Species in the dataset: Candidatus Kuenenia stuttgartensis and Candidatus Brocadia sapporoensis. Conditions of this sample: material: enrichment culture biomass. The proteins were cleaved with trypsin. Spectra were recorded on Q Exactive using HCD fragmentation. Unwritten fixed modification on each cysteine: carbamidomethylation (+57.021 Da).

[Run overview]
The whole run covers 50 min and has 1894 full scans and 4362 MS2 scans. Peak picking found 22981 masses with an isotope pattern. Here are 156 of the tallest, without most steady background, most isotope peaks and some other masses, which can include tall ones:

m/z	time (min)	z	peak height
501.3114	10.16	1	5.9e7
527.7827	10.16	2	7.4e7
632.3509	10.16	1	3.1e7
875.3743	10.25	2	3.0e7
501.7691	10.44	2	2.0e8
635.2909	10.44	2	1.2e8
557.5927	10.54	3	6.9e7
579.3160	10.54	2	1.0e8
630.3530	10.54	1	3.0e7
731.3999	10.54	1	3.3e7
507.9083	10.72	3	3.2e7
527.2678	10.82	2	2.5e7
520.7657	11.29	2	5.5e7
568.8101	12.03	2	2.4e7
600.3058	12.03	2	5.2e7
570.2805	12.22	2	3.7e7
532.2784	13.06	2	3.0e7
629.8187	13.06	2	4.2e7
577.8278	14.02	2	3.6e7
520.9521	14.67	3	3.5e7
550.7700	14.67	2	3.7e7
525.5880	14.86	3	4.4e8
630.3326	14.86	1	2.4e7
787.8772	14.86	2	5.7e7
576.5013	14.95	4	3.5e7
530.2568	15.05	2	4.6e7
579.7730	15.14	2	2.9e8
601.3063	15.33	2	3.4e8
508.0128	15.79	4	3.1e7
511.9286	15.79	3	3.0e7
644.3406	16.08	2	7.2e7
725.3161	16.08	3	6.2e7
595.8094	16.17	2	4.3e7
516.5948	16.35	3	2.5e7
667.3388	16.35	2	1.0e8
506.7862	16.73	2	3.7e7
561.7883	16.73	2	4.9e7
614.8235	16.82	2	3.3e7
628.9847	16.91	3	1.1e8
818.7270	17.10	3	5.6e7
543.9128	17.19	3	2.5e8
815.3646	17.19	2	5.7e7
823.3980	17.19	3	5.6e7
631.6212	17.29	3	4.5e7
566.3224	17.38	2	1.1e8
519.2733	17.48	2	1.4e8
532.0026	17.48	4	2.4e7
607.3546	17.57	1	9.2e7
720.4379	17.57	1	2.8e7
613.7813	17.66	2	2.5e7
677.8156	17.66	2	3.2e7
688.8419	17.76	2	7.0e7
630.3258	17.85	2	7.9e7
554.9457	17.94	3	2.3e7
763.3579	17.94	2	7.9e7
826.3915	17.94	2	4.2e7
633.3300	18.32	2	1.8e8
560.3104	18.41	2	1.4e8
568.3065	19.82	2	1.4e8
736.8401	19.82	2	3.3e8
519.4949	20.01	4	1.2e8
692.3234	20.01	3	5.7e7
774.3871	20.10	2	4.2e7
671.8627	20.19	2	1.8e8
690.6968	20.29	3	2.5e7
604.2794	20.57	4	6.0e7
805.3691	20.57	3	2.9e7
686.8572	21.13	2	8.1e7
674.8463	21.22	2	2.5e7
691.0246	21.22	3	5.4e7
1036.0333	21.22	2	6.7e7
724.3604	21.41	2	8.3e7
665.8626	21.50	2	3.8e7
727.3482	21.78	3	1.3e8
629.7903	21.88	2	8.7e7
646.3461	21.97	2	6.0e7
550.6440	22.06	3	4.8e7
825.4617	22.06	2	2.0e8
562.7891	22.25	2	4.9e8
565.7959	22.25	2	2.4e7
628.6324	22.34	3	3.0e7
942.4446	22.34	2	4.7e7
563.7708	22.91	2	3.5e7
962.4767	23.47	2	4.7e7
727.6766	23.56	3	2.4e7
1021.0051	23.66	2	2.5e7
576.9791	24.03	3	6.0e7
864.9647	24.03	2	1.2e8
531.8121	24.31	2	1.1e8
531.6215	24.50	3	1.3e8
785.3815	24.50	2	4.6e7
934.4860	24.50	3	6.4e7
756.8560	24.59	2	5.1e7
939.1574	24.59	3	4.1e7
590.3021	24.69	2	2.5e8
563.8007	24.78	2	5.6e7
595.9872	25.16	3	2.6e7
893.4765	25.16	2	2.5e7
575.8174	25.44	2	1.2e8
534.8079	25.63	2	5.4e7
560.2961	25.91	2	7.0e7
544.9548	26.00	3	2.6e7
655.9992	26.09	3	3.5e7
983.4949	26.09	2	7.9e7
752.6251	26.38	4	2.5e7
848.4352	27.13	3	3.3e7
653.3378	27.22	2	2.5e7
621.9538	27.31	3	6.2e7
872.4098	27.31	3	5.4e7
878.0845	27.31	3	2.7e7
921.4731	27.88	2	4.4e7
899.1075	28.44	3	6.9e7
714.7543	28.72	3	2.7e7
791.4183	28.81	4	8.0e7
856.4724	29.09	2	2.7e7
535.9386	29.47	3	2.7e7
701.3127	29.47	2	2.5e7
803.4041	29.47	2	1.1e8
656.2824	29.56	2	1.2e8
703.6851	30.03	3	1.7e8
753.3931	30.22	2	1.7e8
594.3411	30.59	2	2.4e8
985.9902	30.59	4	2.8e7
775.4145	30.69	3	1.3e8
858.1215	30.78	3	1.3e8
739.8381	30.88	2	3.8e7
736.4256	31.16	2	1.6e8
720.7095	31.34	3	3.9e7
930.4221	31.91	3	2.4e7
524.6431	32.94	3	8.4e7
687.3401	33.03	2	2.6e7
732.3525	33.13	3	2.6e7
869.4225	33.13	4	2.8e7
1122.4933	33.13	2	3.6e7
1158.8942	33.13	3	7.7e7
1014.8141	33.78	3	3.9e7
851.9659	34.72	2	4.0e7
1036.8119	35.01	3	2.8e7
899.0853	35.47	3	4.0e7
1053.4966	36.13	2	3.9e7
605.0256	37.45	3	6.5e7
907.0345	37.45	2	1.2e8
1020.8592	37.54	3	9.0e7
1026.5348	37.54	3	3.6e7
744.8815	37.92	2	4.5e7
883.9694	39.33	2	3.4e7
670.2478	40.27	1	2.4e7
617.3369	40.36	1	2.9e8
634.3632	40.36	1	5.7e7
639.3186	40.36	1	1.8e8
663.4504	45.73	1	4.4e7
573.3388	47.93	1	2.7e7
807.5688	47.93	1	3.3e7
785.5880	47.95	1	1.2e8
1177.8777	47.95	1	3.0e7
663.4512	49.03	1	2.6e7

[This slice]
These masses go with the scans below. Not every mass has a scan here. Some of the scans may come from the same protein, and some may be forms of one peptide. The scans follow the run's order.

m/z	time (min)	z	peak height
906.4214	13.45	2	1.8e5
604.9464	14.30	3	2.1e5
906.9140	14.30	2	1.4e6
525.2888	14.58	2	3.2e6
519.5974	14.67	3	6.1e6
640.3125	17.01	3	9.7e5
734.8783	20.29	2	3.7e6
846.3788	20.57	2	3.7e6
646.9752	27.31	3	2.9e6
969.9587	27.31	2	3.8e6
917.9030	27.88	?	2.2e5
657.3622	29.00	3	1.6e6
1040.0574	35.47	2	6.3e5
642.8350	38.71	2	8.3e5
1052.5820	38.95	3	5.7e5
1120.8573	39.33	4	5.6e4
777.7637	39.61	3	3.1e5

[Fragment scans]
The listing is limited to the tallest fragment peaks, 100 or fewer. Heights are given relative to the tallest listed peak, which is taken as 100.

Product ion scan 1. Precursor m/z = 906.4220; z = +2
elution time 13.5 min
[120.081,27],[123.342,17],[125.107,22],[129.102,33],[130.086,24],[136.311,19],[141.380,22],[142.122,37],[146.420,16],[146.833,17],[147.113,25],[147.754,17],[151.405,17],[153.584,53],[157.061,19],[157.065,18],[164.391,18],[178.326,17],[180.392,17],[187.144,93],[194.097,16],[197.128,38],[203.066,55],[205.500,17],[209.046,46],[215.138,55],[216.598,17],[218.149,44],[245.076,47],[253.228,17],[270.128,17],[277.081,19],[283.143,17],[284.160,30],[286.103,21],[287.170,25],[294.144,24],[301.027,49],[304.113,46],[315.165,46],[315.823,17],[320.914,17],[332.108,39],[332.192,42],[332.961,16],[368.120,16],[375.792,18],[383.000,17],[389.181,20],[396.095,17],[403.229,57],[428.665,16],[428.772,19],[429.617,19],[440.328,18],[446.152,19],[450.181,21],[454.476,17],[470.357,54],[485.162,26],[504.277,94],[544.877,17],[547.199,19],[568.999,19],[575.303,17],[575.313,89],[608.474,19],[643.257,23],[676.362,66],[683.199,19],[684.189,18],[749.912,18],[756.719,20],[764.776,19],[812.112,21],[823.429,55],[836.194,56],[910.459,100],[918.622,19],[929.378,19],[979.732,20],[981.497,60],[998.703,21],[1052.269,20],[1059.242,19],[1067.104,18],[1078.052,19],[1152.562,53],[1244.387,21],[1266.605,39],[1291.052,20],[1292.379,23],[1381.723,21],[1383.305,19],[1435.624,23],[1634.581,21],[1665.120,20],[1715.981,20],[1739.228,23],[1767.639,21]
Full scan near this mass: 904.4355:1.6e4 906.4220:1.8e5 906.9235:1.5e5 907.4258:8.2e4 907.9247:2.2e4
Annotation: y1+ +K (147.11) | y2+ +A (218.15) | y3+ +N (332.19) | y4+ +A (403.23) | y5+ +T (504.28) | y6+ +A (575.31) | y7+ +T (676.36) | y8+ +F (823.43) | y9+ +S (910.46) | y10+ +A (981.50) | y12+ +GN (1152.56) | y13+ +N (1266.61) | b2+ +LT (215.14) | y1-H2O+ (129.10) | y1-NH3+ (130.09) | y3-NH3+ (315.17) | b2-H2O+ (197.13) | b3-H2O+ (284.16) | b6-NH3+ (643.26) | a2+ (187.14) | int(TSD-H2O) (286.10) | int(TSD) (304.11) | int(SDE) (332.11) | int(SDEN) (446.15) | immonium F (120.08)
Rank 1: LTSDENGNASFTATANAK (99%)
From: Similar to chromosomal condensation regulatory protein (kuste4197, Q1Q4M6, Kuenenia stuttgartiensis)

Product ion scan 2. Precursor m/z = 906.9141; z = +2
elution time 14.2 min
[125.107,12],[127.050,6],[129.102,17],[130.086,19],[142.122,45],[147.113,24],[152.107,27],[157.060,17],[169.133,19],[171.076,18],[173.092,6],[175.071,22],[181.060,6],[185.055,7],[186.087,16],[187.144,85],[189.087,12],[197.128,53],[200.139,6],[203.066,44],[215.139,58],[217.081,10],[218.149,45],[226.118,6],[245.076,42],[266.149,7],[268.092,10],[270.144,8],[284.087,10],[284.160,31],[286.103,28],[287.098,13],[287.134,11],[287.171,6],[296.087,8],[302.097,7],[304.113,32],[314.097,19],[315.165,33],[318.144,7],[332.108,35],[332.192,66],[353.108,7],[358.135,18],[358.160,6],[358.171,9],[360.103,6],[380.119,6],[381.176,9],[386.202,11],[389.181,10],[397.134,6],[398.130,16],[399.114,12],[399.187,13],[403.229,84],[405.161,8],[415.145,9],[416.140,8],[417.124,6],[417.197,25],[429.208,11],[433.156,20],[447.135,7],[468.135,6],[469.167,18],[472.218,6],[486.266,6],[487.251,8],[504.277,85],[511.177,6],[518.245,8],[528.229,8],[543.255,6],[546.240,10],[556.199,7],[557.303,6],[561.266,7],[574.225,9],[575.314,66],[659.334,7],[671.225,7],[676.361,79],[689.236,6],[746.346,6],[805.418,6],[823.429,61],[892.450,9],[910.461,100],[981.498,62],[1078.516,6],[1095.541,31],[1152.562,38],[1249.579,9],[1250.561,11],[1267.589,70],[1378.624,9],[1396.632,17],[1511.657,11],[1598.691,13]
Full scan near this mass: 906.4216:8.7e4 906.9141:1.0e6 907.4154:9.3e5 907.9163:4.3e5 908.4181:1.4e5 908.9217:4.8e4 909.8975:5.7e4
Relative to scan 1, this peptide measures about 0.98 Da heavier. The peaks in common include scan 1's y4+, y5+, y6+, y7+, y8+, y9+, y10+ and y12+. Shifted by that mass: scan 1's y13+ to 1267.59.
Annotation: y1+ +K (147.11) | y2+ +A (218.15) | y3+ +N (332.19) | y4+ +A (403.23) | y5+ +T (504.28) | y6+ +A (575.31) | y7+ +T (676.36) | y8+ +F (823.43) | y9+ +S (910.46) | y10+ +A (981.50) | y11+ +N (1095.54) | y12+ +G (1152.56) | y13+ +N[Deamidated] (1267.59) | y14+ +E (1396.63) | y15+ +D (1511.66) | y16+ +S (1598.69) | b2+ +LT (215.14) | b4+ +SD (417.20) | b5+ +E (546.24) | y1-H2O+ (129.10) | y1-NH3+ (130.09) | y2-H2O+ (200.14) | y3-NH3+ (315.17) | y4-NH3+ (386.20) | y5-H2O+ (486.27) | y5-NH3+ (487.25) | y6-H2O+ (557.30) | y7-NH3+ (659.33) | y8-H2O+ (805.42) | y9-H2O+ (892.45) | y11-NH3+ (1078.52) | y13-H2O+ (1249.58) | y13-NH3+ (1250.56) | y14-H2O+ (1378.62) | b2-H2O+ (197.13) | b3-H2O+ (284.16) | b4-H2O+ (399.19) | b5-H2O+ (528.23) | a2+ (187.14) | a5+ (518.25) | int(TS-H2O) (171.08) | int(TA) (173.09) | int(SD-CO) (175.07) | int(SD-H2O) (185.06) | int(NA) (186.09) | int(TS) (189.09) | int(SD) (203.07) | int(DE-CO) (217.08) | int(DE) (245.08) | int(EN[Deamidated]G-H2O) (284.09) | int(TSD-H2O) (286.10) | int(N[Deamidated]GN) (287.10) | int(TAN) (287.13) | int(EN[Deamidated]G) (302.10) | int(TSD) (304.11) | int(SDE-H2O) (314.10) | int(SDE) (332.11) | int(N[Deamidated]GNA) (358.14) | int(ATAN) (358.17) | int(DEN[Deamidated]) (360.10) | int(EN[Deamidated]GN) (416.14) | int(DEN[Deamidated]G) (417.12) | int(TSDE) (433.16) | int(SDEN[Deamidated]) (447.14)
Rank 1: LTSDEN[Deamidated]GNASFTATANAK (99%)
From: Similar to chromosomal condensation regulatory protein (kuste4197, Q1Q4M6, Kuenenia stuttgartiensis)

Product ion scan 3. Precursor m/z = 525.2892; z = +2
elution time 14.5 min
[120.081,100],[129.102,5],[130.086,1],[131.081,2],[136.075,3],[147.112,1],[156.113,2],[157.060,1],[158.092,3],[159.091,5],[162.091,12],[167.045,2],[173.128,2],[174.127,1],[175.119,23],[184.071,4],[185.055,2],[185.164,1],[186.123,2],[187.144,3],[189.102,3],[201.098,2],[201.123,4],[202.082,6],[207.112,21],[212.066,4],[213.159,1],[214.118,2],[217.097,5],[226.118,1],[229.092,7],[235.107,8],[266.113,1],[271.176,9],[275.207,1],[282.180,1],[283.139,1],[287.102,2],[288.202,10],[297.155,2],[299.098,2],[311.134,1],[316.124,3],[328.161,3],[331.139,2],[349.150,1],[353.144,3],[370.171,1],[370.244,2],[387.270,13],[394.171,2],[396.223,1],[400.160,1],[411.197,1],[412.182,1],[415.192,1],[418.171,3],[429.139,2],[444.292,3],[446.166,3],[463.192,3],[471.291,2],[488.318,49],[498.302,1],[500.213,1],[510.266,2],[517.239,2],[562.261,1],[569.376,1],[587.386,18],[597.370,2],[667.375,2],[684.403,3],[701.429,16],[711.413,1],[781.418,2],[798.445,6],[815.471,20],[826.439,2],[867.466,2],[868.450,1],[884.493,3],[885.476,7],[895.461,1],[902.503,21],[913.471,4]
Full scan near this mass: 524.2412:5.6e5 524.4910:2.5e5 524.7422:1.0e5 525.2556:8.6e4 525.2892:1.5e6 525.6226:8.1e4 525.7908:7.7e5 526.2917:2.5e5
Annotation: y1+ +R (175.12) | y2+ +I (288.20) | y3+ +V (387.27) | y4+ +T (488.32) | y5+ +V (587.39) | y6+ +N (701.43) | y7+ +N (815.47) | y8+ +S (902.50) | b2+ +FS (235.11) | b3+ +N (349.15) | b4+ +N (463.19) | b5+ +V (562.26) | y1-NH3+ (158.09) | y2-NH3+ (271.18) | y3-NH3+ (370.24) | y4-NH3+ (471.29) | y5-H2O+ (569.38) | y6-NH3+ (684.40) | y7-NH3+ (798.45) | y8-H2O+ (884.49) | y8-NH3+ (885.48) | b2-H2O+ (217.10) | b3-H2O+ (331.14) | b4-NH3+ (446.17) | a2+ (207.11) | int(VT-CO) (173.13) | int(SN-H2O) (184.07) | int(VI-CO) (185.16) | int(NV-CO) (186.12) | int(NN-CO) (201.10) | int(VT) (201.12) | int(SN) (202.08) | int(VI) (213.16) | int(NV) (214.12) | int(NN) (229.09) | int(SNN) (316.12) | int(NNV) (328.16) | int(SNNV) (415.19) | immonium F (120.08)
Rank 1: FSNNVTVIR (99%)
From: Hydrazine synthase subunit beta (kuste2859, Q1Q0T4, Kuenenia stuttgartiensis)

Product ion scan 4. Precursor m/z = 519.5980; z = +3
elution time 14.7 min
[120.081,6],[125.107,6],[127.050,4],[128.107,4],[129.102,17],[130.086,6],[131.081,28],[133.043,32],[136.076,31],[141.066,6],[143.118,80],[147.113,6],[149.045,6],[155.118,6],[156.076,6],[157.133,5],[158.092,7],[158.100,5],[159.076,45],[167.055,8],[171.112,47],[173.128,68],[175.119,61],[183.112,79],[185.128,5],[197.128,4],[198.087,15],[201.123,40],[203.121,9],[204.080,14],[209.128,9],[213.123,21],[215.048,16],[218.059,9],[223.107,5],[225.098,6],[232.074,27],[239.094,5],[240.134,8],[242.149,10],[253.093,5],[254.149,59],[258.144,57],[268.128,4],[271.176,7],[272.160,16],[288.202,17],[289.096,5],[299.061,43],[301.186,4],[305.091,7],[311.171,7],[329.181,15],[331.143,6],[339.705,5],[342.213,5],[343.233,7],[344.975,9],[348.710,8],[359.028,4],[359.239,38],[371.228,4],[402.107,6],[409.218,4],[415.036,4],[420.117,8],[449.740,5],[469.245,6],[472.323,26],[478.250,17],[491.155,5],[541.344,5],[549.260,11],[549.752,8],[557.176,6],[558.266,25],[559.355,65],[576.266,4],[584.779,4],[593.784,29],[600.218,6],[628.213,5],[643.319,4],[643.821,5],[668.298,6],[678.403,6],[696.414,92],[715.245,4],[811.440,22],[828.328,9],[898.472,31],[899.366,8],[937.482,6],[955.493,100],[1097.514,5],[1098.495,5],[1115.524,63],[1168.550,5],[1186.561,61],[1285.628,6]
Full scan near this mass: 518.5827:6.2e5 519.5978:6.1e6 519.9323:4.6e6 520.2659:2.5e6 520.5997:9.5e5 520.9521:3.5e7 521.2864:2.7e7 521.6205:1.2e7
Annotation: y1+ +R (175.12) | y2+ +I (288.20) | y3+ +A (359.24) | y4+ +L (472.32) | y5+ +S (559.36) | y6+ +H (696.41) | y6++ (348.71) | y7+ +D (811.44) | y8+ +S (898.47) | y8++ (449.74) | y9+ +G (955.49) | y9++ (478.25) | y10+ +C (1115.52) | y10++ (558.27) | y11+ +A (1186.56) | y11++ (593.78) | y12+ +V (1285.63) | y12++ (643.32) | b2+ +IS (201.12) | b3+ +A (272.16) | b4+ +V (371.23) | y1-NH3+ (158.09) | y2-NH3+ (271.18) | y3-NH3+ (342.21) | y5-H2O+ (541.34) | y6-H2O+ (678.40) | y6-H2O++ (339.71) | y9-H2O+ (937.48) | y9-H2O++ (469.25) | y10-H2O+ (1097.51) | y10-NH3+ (1098.50) | y10-H2O++ (549.26) | y10-NH3++ (549.75) | y11-H2O+ (1168.55) | y11-H2O++ (584.78) | b2-H2O+ (183.11) | b3-H2O+ (254.15) | a2+ (173.13) | a4+ (343.23) | int(SA-CO) (131.08) | int(SA-H2O) (141.07) | int(AV-CO) (143.12) | int(LA-CO) (157.13) | int(SA) (159.08) | int(AV) (171.11) | int(LA) (185.13) | int(AC-CO) (204.08) | int(CG) (218.06) | int(HS) (225.10) | int(AC) (232.07) | int(SAV-H2O) (240.13) | int(AVA) (242.15) | int(DH) (253.09) | int(SAV) (258.14) | int(ACG) (289.10) | int(CGS) (305.09) | int(SAVA) (329.18) | int(VAC) (331.14) | int(HSLA) (409.22) | int(CGSD) (420.12) | immonium C(cam) (133.04) | y12++ isotope (643.82)
Rank 1: ISAVACGSDHSLAIR (99%)
From: Similar to chromosomal condensation regulatory protein (kuste4197, Q1Q4M6, Kuenenia stuttgartiensis)

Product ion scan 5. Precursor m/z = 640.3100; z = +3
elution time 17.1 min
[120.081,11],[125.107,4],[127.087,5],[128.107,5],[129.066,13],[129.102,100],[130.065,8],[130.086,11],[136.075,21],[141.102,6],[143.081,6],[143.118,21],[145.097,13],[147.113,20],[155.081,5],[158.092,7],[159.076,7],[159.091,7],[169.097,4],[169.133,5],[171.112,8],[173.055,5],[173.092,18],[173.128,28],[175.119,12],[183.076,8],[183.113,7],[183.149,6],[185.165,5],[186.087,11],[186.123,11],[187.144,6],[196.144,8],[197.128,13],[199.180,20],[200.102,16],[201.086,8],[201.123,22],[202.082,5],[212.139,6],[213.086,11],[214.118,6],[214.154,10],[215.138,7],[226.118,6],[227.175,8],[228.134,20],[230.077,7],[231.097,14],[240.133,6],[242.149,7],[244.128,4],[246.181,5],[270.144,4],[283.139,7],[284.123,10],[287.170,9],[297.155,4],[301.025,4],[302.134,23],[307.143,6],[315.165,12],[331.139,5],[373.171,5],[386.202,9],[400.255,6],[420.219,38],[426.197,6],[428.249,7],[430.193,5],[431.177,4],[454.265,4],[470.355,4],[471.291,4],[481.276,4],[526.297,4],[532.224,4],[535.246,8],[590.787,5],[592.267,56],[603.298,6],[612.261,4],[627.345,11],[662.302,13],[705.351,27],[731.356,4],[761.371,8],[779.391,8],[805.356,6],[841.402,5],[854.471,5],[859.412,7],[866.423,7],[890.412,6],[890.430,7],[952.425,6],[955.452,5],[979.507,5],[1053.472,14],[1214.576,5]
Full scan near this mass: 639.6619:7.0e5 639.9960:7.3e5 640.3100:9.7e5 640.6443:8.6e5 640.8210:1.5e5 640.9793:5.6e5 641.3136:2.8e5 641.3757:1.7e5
Annotation: y1+ +R (175.12) | y4+ +GST (420.22) | y5+ +D (535.25) | y6+ +G (592.27) | y7+ +L (705.35) | y9+ +GQ (890.43) | b11+ (1214.58) | y1-NH3+ (158.09) | immonium W (159.09)
Rank 1: VKSWGLNDEGQLGDGSTR (90%)
From: Similar to chromosomal condensation regulatory protein (kuste4197, Q1Q4M6, Kuenenia stuttgartiensis)

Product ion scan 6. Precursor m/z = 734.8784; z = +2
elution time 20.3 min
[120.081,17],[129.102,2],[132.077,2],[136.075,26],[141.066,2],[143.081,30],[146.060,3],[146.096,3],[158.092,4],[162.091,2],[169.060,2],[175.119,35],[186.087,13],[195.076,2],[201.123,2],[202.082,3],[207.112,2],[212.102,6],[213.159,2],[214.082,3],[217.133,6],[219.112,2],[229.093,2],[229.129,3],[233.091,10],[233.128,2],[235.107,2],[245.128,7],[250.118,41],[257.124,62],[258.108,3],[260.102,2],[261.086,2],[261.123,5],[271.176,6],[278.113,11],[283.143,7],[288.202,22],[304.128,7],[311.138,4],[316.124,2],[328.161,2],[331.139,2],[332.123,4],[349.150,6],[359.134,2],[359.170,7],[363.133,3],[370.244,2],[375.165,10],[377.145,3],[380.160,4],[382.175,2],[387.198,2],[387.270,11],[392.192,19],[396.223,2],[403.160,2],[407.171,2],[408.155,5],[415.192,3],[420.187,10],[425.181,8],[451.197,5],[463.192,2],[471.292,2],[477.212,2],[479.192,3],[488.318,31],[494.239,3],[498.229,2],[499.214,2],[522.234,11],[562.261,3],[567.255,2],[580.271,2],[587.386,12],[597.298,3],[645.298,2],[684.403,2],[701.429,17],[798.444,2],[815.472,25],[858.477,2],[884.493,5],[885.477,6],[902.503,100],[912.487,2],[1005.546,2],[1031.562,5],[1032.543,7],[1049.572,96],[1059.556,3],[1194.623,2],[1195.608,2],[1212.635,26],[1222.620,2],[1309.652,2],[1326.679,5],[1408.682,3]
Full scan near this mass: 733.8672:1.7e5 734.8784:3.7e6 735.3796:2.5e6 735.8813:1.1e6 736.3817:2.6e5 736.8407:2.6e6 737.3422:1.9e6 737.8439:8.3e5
Compared with scan 3, the neutral mass is about 419.18 Da heavier. Recurring here: that scan's y1+, y2+, y3+, y4+, y5+, y6+, y7+ and y8+.
Annotation: y1+ +R (175.12) | y2+ +I (288.20) | y3+ +V (387.27) | y4+ +T (488.32) | y5+ +V (587.39) | y6+ +N (701.43) | y7+ +N (815.47) | y8+ +S (902.50) | y9+ +F (1049.57) | y10+ +Y (1212.64) | y11+ +N (1326.68) | b2+ +AA (143.08) | b3+ +N (257.12) | b4+ +Y (420.19) | b5+ +F (567.26) | y1-NH3+ (158.09) | y2-NH3+ (271.18) | y3-NH3+ (370.24) | y4-NH3+ (471.29) | y6-NH3+ (684.40) | y7-NH3+ (798.44) | y8-H2O+ (884.49) | y8-NH3+ (885.48) | y9-H2O+ (1031.56) | y9-NH3+ (1032.54) | y10-H2O+ (1194.62) | y10-NH3+ (1195.61) | y11-NH3+ (1309.65) | b4-NH3+ (403.16) | a3+ (229.13) | a4+ (392.19) | int(AN) (186.09) | int(VT) (201.12) | int(SN) (202.08) | int(FS-CO) (207.11) | int(VI) (213.16) | int(NN) (229.09) | int(FS) (235.11) | int(NY-CO) (250.12) | int(NY) (278.11) | int(YF-CO) (283.14) | int(YF) (311.14) | int(SNN) (316.12) | int(NNV) (328.16) | int(ANY) (349.15) | int(SNNV) (415.19) | int(NYF) (425.18) | int(FSNN) (463.19) | immonium F (120.08) | immonium Y (136.08)
Rank 1: AANYFSNNVTVIR (99%)
From: Hydrazine synthase subunit beta (kuste2859, Q1Q0T4, Kuenenia stuttgartiensis)

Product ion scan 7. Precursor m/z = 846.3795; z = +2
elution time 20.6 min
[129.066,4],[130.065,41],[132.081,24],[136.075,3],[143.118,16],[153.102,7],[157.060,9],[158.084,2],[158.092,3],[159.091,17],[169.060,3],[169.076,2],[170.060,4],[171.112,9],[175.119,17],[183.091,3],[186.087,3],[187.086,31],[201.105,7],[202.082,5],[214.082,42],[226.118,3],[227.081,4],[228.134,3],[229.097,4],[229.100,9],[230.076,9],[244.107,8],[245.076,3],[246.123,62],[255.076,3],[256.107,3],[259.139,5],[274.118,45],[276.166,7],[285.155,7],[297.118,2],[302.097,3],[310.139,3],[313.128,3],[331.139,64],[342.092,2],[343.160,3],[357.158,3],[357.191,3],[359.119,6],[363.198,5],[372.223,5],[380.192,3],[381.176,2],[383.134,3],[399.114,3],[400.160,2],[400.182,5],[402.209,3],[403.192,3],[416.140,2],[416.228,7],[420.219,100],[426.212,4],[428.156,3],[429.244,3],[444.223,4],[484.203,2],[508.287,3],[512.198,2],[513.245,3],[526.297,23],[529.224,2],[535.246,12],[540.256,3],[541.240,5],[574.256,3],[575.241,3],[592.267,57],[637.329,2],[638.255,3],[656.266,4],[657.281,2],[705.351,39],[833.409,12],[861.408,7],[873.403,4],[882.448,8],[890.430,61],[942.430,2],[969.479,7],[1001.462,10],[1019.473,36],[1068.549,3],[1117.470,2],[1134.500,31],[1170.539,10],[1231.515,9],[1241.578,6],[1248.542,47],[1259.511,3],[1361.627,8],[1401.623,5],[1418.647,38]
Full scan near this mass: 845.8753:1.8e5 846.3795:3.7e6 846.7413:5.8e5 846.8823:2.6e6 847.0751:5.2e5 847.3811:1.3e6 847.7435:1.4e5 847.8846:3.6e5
Compared with scan 5, this peptide measures about 227.16 Da lighter. Recurring here: scan 5's y1+, y4+, y5+, y6+, y7+ and y9+.
Annotation: y1+ +R (175.12) | y2+ +T (276.17) | y3+ +S (363.20) | y4+ +G (420.22) | y5+ +D (535.25) | y6+ +G (592.27) | y7+ +L (705.35) | y8+ +Q (833.41) | y9+ +G (890.43) | y10+ +E (1019.47) | y11+ +D (1134.50) | y12+ +N (1248.54) | y13+ +L (1361.63) | y14+ +G (1418.65) | b2+ +SW (274.12) | b3+ +G (331.14) | b4+ +L (444.22) | y1-NH3+ (158.09) | y2-NH3+ (259.14) | y4-H2O+ (402.21) | y4-NH3+ (403.19) | y6-H2O+ (574.26) | y6-NH3+ (575.24) | y9-NH3+ (873.40) | y10-H2O+ (1001.46) | y11-NH3+ (1117.47) | y12-NH3+ (1231.52) | y14-NH3+ (1401.62) | b2-H2O+ (256.11) | b3-H2O+ (313.13) | b4-H2O+ (426.21) | b5-H2O+ (540.26) | b5-NH3+ (541.24) | b6-NH3+ (656.27) | a2+ (246.12) | a4+ (416.23) | int(GL-CO) (143.12) | int(GL) (171.11) | int(GQ) (186.09) | int(ND-CO) (202.08) | int(LN) (228.13) | int(ND) (230.08) | int(WG) (244.11) | int(DE) (245.08) | int(GLN) (285.16) | int(DEG) (302.10) | int(LND) (343.16) | int(WGL) (357.19) | int(NDE) (359.12) | int(GLND) (400.18) | int(NDEG) (416.14) | immonium W (159.09)
Rank 1: SWGLNDEGQLGDGSTR (99%)
From: Similar to chromosomal condensation regulatory protein (kuste4197, Q1Q4M6, Kuenenia stuttgartiensis)

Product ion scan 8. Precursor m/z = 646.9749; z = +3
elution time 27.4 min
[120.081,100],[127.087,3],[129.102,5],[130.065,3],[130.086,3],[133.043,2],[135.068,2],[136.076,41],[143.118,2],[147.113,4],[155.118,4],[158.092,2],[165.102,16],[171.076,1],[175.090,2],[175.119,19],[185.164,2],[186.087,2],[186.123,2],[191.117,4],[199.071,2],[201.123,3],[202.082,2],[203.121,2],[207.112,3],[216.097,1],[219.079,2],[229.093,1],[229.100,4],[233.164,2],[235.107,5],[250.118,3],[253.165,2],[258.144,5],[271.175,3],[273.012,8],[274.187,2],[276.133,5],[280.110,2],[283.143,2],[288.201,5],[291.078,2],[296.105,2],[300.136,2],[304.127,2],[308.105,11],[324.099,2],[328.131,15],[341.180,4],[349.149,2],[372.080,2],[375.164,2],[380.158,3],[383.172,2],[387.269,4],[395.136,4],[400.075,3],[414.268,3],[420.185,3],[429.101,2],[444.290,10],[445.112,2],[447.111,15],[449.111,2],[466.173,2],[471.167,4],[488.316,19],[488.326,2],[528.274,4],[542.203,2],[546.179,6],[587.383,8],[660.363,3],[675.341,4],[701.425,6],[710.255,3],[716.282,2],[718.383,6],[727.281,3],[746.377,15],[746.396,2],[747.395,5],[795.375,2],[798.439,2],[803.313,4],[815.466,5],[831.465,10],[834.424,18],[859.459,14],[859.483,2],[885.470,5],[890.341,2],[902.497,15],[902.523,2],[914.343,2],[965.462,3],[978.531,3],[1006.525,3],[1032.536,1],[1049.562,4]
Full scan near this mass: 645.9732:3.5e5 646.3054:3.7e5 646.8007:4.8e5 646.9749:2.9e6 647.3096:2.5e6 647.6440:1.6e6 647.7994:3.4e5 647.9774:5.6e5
Compared with scan 6, the neutral mass is about 470.16 Da heavier. The peaks in common include that scan's y2+, y3+, y4+, y5+, y6+, y7+, y8+ and y9+. Shifted by that mass: scan 6's b3+ to 727.28 (b6+ here), b4+ to 890.34 (b7+ here).
Annotation: y1+ +R (175.12) | y2+ +I (288.20) | y3+ +V (387.27) | y4+ +T (488.32) | y5+ +V (587.38) | y6+ +N (701.43) | y7+ +N (815.47) | y8+ +S (902.50) | y9+ +F (1049.56) | b2+ +FC (308.11) | b3+ +Y (471.17) | b4+ +A (542.20) | b6+ +AN (727.28) | b7+ +Y (890.34) | y1-NH3+ (158.09) | y2-NH3+ (271.18) | y7-NH3+ (798.44) | y8-NH3+ (885.47) | y9-NH3+ (1032.54) | b6-NH3+ (710.26) | a2+ (280.11) | int(AN) (186.09) | int(VT) (201.12) | int(SN) (202.08) | int(YA-CO) (207.11) | int(NN) (229.09) | int(YA) (235.11) | int(CY-CO) (296.11) | int(CY) (324.10) | int(ANY) (349.15) | int(CYA) (395.14) | int(YAAN) (420.19) | int(CYAA) (466.17) | immonium F (120.08) | immonium C(cam) (133.04) | immonium Y (136.08)
Rank 1: FCYAANYFSNNVTVIR (99%)
From: Hydrazine synthase subunit beta (kuste2859, Q1Q0T4, Kuenenia stuttgartiensis)

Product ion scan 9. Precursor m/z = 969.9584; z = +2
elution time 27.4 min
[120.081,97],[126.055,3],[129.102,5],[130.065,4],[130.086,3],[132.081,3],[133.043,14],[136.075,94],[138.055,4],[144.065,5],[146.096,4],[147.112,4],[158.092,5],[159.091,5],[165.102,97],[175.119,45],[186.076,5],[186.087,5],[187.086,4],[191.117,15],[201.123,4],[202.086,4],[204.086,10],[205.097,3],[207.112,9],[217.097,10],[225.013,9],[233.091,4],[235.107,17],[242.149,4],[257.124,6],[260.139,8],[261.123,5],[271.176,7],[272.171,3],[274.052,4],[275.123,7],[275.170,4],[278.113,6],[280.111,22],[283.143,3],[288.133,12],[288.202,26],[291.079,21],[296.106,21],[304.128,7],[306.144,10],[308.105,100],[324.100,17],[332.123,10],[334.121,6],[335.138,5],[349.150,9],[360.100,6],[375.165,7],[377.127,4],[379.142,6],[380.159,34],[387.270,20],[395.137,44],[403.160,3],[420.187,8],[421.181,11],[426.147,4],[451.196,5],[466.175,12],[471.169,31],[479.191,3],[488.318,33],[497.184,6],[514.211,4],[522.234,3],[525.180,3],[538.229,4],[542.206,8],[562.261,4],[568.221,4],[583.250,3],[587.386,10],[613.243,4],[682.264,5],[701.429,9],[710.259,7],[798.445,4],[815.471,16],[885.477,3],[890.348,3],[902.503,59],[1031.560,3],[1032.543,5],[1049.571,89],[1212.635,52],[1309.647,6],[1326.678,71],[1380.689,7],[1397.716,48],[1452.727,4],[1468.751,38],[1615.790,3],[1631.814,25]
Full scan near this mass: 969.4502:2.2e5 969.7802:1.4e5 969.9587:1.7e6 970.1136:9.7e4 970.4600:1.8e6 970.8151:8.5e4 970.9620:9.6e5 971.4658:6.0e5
Same neutral mass as scan 8, at another charge and at about the same time. Recurring here: scan 8's y2+, y3+, y4+, y5+, y6+, y7+, y8+ and y9+.
Annotation: y1+ +R (175.12) | y2+ +I (288.20) | y3+ +V (387.27) | y4+ +T (488.32) | y5+ +V (587.39) | y6+ +N (701.43) | y7+ +N (815.47) | y8+ +S (902.50) | y9+ +F (1049.57) | y10+ +Y (1212.64) | y11+ +N (1326.68) | y12+ +A (1397.72) | y13+ +A (1468.75) | y14+ +Y (1631.81) | b2+ +FC (308.11) | b3+ +Y (471.17) | b4+ +A (542.21) | b5+ +A (613.24) | b7+ +NY (890.35) | y1-NH3+ (158.09) | y2-NH3+ (271.18) | y7-NH3+ (798.45) | y8-NH3+ (885.48) | y9-H2O+ (1031.56) | y9-NH3+ (1032.54) | y11-NH3+ (1309.65) | y12-NH3+ (1380.69) | b6-NH3+ (710.26) | a2+ (280.11) | a4+ (514.21) | int(AN) (186.09) | int(VT) (201.12) | int(YA-CO) (207.11) | int(YA) (235.11) | int(AAN) (257.12) | int(NY) (278.11) | int(CY-CO) (296.11) | int(YAA) (306.14) | int(CY) (324.10) | int(ANY) (349.15) | int(CYA) (395.14) | int(YAAN) (420.19) | int(CYAA) (466.18) | immonium F (120.08) | immonium C(cam) (133.04) | immonium Y (136.08)
Rank 1: FCYAANYFSNNVTVIR (99%)
From: Hydrazine synthase subunit beta (kuste2859, Q1Q0T4, Kuenenia stuttgartiensis)

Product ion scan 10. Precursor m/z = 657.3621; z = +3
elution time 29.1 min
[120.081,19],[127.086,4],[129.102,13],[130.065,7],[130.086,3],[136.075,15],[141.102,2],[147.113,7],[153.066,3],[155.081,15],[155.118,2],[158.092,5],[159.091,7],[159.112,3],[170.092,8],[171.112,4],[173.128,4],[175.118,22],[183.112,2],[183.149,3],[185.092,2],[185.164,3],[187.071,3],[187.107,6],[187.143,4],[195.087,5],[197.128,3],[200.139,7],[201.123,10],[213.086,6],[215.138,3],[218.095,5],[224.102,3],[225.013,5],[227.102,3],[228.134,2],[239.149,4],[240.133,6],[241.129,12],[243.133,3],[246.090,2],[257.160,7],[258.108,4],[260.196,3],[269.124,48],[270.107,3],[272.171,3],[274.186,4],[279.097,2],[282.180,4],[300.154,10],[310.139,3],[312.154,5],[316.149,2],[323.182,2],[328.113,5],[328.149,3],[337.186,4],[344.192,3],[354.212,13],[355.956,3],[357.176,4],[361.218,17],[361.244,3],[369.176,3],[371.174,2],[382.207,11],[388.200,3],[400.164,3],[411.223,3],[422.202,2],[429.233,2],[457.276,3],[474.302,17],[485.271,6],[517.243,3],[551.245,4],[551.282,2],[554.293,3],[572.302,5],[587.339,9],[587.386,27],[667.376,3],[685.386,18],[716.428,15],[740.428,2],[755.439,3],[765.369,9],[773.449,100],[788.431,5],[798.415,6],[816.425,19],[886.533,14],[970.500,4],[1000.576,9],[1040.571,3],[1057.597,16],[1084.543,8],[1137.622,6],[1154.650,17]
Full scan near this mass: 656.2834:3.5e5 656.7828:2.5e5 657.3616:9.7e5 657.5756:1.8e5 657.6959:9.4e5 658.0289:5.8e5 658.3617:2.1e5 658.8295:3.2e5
Annotation: y1+ +R (175.12) | y2+ +V (274.19) | y3+ +S (361.22) | y4+ +L (474.30) | y5+ +L (587.39) | y6+ +E (716.43) | y7+ +G (773.45) | y8+ +I (886.53) | y9+ +N (1000.58) | y10+ +G (1057.60) | y11+ +P (1154.65) | b2+ +KQ (257.16) | b4+ +EV (485.27) | b5+ +S (572.30) | b6+ +I (685.39) | b7+ +M (816.43) | b9+ +PG (970.50) | b10+ +N (1084.54) | y1-NH3+ (158.09) | y3-NH3+ (344.19) | y4-NH3+ (457.28) | y7-H2O+ (755.44) | y10-NH3+ (1040.57) | y11-NH3+ (1137.62) | b2-H2O+ (239.15) | b2-NH3+ (240.13) | b2-H2O++ (120.08) | b3-NH3+ (369.18) | b3-NH3++ (185.09) | b5-H2O+ (554.29) | b6-H2O+ (667.38) | b7-H2O+ (798.42) | a7+ (788.43) | int(PG-CO) (127.09) | int(PG) (155.08) | int(VS-CO) (159.11) | int(IG) (171.11) | int(SI-CO) (173.13) | int(SI-H2O) (183.11) | int(GE) (187.07) | int(VS) (187.11) | int(NI-CO) (200.14) | int(SI) (201.12) | int(EL-CO) (215.14) | int(NI) (228.13) | int(EL) (243.13) | int(QE) (258.11) | int(PGN) (269.12) | int(IGE) (300.15) | int(EVS) (316.15) | int(QEV) (357.18) | int(PGNI) (382.21) | int(MPGN) (400.16) | int(EVSI) (429.23)
Rank 1: KQEVSIMPGNIGELLSVR (99%)
From: Hypothetical (Diheme) protein (KsCSTR_07890, Q1PZE6, Kuenenia stuttgartiensis)

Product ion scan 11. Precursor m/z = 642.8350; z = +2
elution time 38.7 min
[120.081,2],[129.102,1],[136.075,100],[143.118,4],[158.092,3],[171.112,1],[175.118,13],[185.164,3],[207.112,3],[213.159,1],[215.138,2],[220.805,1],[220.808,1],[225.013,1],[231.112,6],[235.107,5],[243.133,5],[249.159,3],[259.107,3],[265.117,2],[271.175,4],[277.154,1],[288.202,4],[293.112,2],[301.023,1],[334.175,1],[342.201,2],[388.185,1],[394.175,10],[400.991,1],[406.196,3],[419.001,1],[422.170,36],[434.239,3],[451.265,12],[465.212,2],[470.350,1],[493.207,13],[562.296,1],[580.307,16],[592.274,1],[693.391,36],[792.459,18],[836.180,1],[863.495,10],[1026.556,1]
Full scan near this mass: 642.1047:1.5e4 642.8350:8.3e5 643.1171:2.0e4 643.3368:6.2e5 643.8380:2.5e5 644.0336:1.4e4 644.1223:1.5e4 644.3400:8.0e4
Annotation: y1+ +R (175.12) | y2+ +L (288.20) | y3+ +Y (451.27) | y4+ +E (580.31) | y5+ +I (693.39) | y6+ +V (792.46) | y7+ +A (863.50) | y8+ +Y (1026.56) | b2+ +[Gln->pyro-Glu]-QF (259.11) | b3+ +Y (422.17) | b4+ +A (493.21) | b5+ +V (592.27) | y1-NH3+ (158.09) | y2-NH3+ (271.18) | y3-NH3+ (434.24) | y4-H2O+ (562.30) | a2+ (231.11) | a3+ (394.18) | a4+ (465.21) | int(AV-CO) (143.12) | int(AV) (171.11) | int(VI-CO) (185.16) | int(YA-CO) (207.11) | int(VI) (213.16) | int(IE-CO) (215.14) | int(YA) (235.11) | int(IE) (243.13) | int(YL-CO) (249.16) | int(EY-CO) (265.12) | int(YL) (277.15) | int(EY) (293.11) | int(YAV) (334.18) | int(VIE) (342.20) | int(IEY-H2O) (388.19) | int(IEY) (406.20) | immonium F (120.08) | immonium Y (136.08)
Rank 1: [Gln->pyro-Glu]-QFYAVIEYLR (99%)
From: Hypothetical (Diheme) protein (KsCSTR_07890, Q1PZE6, Kuenenia stuttgartiensis)

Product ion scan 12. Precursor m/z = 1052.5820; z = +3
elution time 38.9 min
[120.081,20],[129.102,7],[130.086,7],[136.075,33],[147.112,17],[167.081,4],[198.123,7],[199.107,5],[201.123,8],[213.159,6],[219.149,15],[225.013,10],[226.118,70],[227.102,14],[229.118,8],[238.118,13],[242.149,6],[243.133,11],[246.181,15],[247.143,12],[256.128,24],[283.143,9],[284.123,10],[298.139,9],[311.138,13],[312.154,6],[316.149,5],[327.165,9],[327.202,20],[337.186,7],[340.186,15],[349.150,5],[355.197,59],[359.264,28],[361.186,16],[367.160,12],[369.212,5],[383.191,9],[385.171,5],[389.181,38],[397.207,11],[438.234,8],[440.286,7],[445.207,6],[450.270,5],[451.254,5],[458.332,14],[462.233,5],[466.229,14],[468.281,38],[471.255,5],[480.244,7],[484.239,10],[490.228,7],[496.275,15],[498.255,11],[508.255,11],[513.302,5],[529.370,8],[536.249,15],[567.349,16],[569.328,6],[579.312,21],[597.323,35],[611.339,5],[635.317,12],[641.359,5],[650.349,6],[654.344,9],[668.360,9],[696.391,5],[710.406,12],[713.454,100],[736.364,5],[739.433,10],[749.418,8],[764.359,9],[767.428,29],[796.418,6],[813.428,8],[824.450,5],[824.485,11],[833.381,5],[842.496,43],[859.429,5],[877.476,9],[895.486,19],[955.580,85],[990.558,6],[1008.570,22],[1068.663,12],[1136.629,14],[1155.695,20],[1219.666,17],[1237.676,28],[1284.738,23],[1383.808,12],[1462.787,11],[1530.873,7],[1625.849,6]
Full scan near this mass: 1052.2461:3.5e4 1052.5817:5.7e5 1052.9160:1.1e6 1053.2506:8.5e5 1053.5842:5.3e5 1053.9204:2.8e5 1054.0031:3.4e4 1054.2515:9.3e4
Annotation: y1+ +K (147.11) | y2+ +V (246.18) | y3+ +I (359.26) | y4+ +V (458.33) | y5+ +A (529.37) | y7+ +PS (713.45) | y8+ +E (842.50) | y9+ +L (955.58) | y10+ +I (1068.66) | y11+ +S (1155.70) | y12+ +E (1284.74) | y13+ +V (1383.81) | y14+ +F (1530.87) | b4+ (383.19) | b5+ +L (496.28) | b6+ +T (597.32) | b7+ +G (654.34) | b8+ +I (767.43) | b9+ +G (824.45) | b10+ +A (895.49) | b11+ +I (1008.57) | b12+ +Q (1136.63) | b13+ +T (1237.68) | b15+ +PQ (1462.79) | b16+ +Y (1625.85) | y1-NH3+ (130.09) | y8-H2O+ (824.49) | b6-H2O+ (579.31) | b8-H2O+ (749.42) | b10-H2O+ (877.48) | b11-H2O+ (990.56) | b13-H2O+ (1219.67) | a2+ (129.10) | a4+ (355.20) | a5+ (468.28) | a6+ (569.33) | a8+ (739.43) | int(PQ-CO) (198.12) | int(TP) (199.11) | int(SI) (201.12) | int(VI) (213.16) | int(FV-CO) (219.15) | int(PQ) (226.12) | int(PE) (227.10) | int(VE) (229.12) | int(PSA-H2O) (238.12) | int(IQ) (242.15) | int(EL) (243.13) | int(FV) (247.14) | int(PSA) (256.13) | int(YF-CO) (283.14) | int(GPE) (284.12) | int(VES-H2O) (298.14) | int(YF) (311.14) | int(VES) (316.15) | int(QTP) (327.17) | int(PEL) (340.19) | int(EPSA) (385.17) | int(PQY) (389.18) | int(GPEL) (397.21) | int(TPQY) (490.23) | int(PELTG) (498.26) | int(PQYF) (536.25) | int(PSAVIV) (567.35) | int(PELTGI) (611.34) | int(PQYFV) (635.32) | int(PQYFVE) (764.36) | immonium F (120.08) | immonium Y (136.08)
Rank 1: VGPELTGIGAIQTPQYFVESILEPSAVIVK (99%)
From: Hypothetical (Diheme) protein (KsCSTR_07890, Q1PZE6, Kuenenia stuttgartiensis)

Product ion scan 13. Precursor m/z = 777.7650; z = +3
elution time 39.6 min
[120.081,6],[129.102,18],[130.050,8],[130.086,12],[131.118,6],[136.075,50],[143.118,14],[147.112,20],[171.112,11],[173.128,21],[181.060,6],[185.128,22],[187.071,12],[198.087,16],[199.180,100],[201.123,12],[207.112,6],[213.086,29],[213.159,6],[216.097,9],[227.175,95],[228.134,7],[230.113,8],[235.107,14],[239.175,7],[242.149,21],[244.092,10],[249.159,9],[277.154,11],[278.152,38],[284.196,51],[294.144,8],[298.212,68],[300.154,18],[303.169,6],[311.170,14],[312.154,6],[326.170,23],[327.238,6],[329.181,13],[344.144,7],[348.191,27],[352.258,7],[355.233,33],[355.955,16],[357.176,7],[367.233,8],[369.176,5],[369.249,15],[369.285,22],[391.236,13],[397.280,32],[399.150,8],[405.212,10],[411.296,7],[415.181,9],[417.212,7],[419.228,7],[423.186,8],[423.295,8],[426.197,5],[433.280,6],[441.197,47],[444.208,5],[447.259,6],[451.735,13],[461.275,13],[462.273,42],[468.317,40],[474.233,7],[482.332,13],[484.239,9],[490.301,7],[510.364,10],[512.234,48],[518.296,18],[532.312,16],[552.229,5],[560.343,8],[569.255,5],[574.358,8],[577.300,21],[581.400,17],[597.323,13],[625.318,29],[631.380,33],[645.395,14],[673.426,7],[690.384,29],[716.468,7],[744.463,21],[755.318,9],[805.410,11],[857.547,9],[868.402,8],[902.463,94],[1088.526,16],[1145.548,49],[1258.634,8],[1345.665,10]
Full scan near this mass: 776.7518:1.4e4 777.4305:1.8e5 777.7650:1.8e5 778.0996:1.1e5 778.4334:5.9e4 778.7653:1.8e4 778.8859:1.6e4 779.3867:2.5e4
Annotation: y1+ +K (147.11) | y2+ +M (278.15) | y3+ +I (391.24) | y4+ +A (462.27) | y5+ +D (577.30) | y6+ +L (690.38) | y7+ +D (805.41) | y8+ +P (902.46) | y8++ (451.74) | y10+ +GE (1088.53) | y11+ +G (1145.55) | y12+ +L (1258.63) | y13+ +S (1345.67) | b2+ +IL (227.18) | b3+ +A (298.21) | b4+ +V (397.28) | b5+ +L (510.36) | b6+ +A (581.40) | b7+ +Y (744.46) | b8+ +L (857.55) | y1-H2O+ (129.10) | y1-NH3+ (130.09) | a2+ (199.18) | a4+ (369.29) | a7+ (716.47) | int(AV-CO) (143.12) | int(AV) (171.11) | int(SL-CO) (173.13) | int(LA) (185.13) | int(GE) (187.07) | int(QS-H2O) (198.09) | int(SL) (201.12) | int(AY-CO) (207.11) | int(PD) (213.09) | int(VL) (213.16) | int(QS) (216.10) | int(LGG) (228.13) | int(AY) (235.11) | int(LQ) (242.15) | int(GGE) (244.09) | int(YL-CO) (249.16) | int(YL) (277.15) | int(LAV) (284.20) | int(LDA) (300.15) | int(LQS-H2O) (311.17) | int(PDL) (326.17) | int(LQS) (329.18) | int(DLD) (344.14) | int(LAY) (348.19) | int(AVLA) (355.23) | int(LGGE) (357.18) | int(GEPD) (399.15) | int(YLQ) (405.21) | int(DLDA) (415.18) | int(PDLD) (441.20) | int(VLAY) (447.26) | int(LAYL) (461.28) | int(PDLDA) (512.23) | int(PDLDAI) (625.32) | immonium Y (136.08)
Rank 1: ILAVLAYLQSLGGEPDLDAIMK picked at isotope +1 (90%)
From: Hypothetical (Diheme) protein (KsCSTR_07890, Q1PZE6, Kuenenia stuttgartiensis)

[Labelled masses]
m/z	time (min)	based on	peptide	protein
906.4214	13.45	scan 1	LTSDENGNASFTATANAK	Similar to chromosomal condensation regulatory protein (Q1Q4M6)
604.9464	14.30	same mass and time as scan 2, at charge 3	LTSDEN[Deamidated]GNASFTATANAK	Similar to chromosomal condensation regulatory protein (Q1Q4M6)
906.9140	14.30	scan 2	LTSDEN[Deamidated]GNASFTATANAK	Similar to chromosomal condensation regulatory protein (Q1Q4M6)
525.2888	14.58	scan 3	FSNNVTVIR	kuste2859
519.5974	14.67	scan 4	ISAVACGSDHSLAIR	Similar to chromosomal condensation regulatory protein (Q1Q4M6)
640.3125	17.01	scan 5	VKSWGLNDEGQLGDGSTR	Similar to chromosomal condensation regulatory protein (Q1Q4M6)
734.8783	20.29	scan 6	AANYFSNNVTVIR	kuste2859
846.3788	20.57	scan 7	SWGLNDEGQLGDGSTR	Similar to chromosomal condensation regulatory protein (Q1Q4M6)
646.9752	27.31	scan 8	FCYAANYFSNNVTVIR	kuste2859
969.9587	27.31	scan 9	FCYAANYFSNNVTVIR	kuste2859
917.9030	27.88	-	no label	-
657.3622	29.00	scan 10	KQEVSIMPGNIGELLSVR	Hypothetical (Diheme) protein (Q1PZE6)
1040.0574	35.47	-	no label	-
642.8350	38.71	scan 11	[Gln->pyro-Glu]-QFYAVIEYLR	Hypothetical (Diheme) protein (Q1PZE6)
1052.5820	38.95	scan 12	VGPELTGIGAIQTPQYFVESILEPSAVIVK	Hypothetical (Diheme) protein (Q1PZE6)
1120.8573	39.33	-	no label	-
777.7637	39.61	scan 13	ILAVLAYLQSLGGEPDLDAIMK picked at isotope +1	Hypothetical (Diheme) protein (Q1PZE6)

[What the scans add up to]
- Scans 1, 2, 4, 5 and 7: 4 peptides of Similar to chromosomal condensation regulatory protein (kuste4197, Q1Q4M6, Kuenenia stuttgartiensis). These scans cover residues 415-429, 433-450 and 581-598 of its 620 residues.
- Scans 3, 6, 8 and 9: 3 peptides of Hydrazine synthase subunit beta (kuste2859, Q1Q0T4, Kuenenia stuttgartiensis). These scans cover residues 367-382 of its 386 residues.
- Scans 10, 11, 12 and 13: 4 peptides of Hypothetical (Diheme) protein (KsCSTR_07890, Q1PZE6, Kuenenia stuttgartiensis). These scans cover residues 131-152, 205-234 and 286-313 of its 316 residues.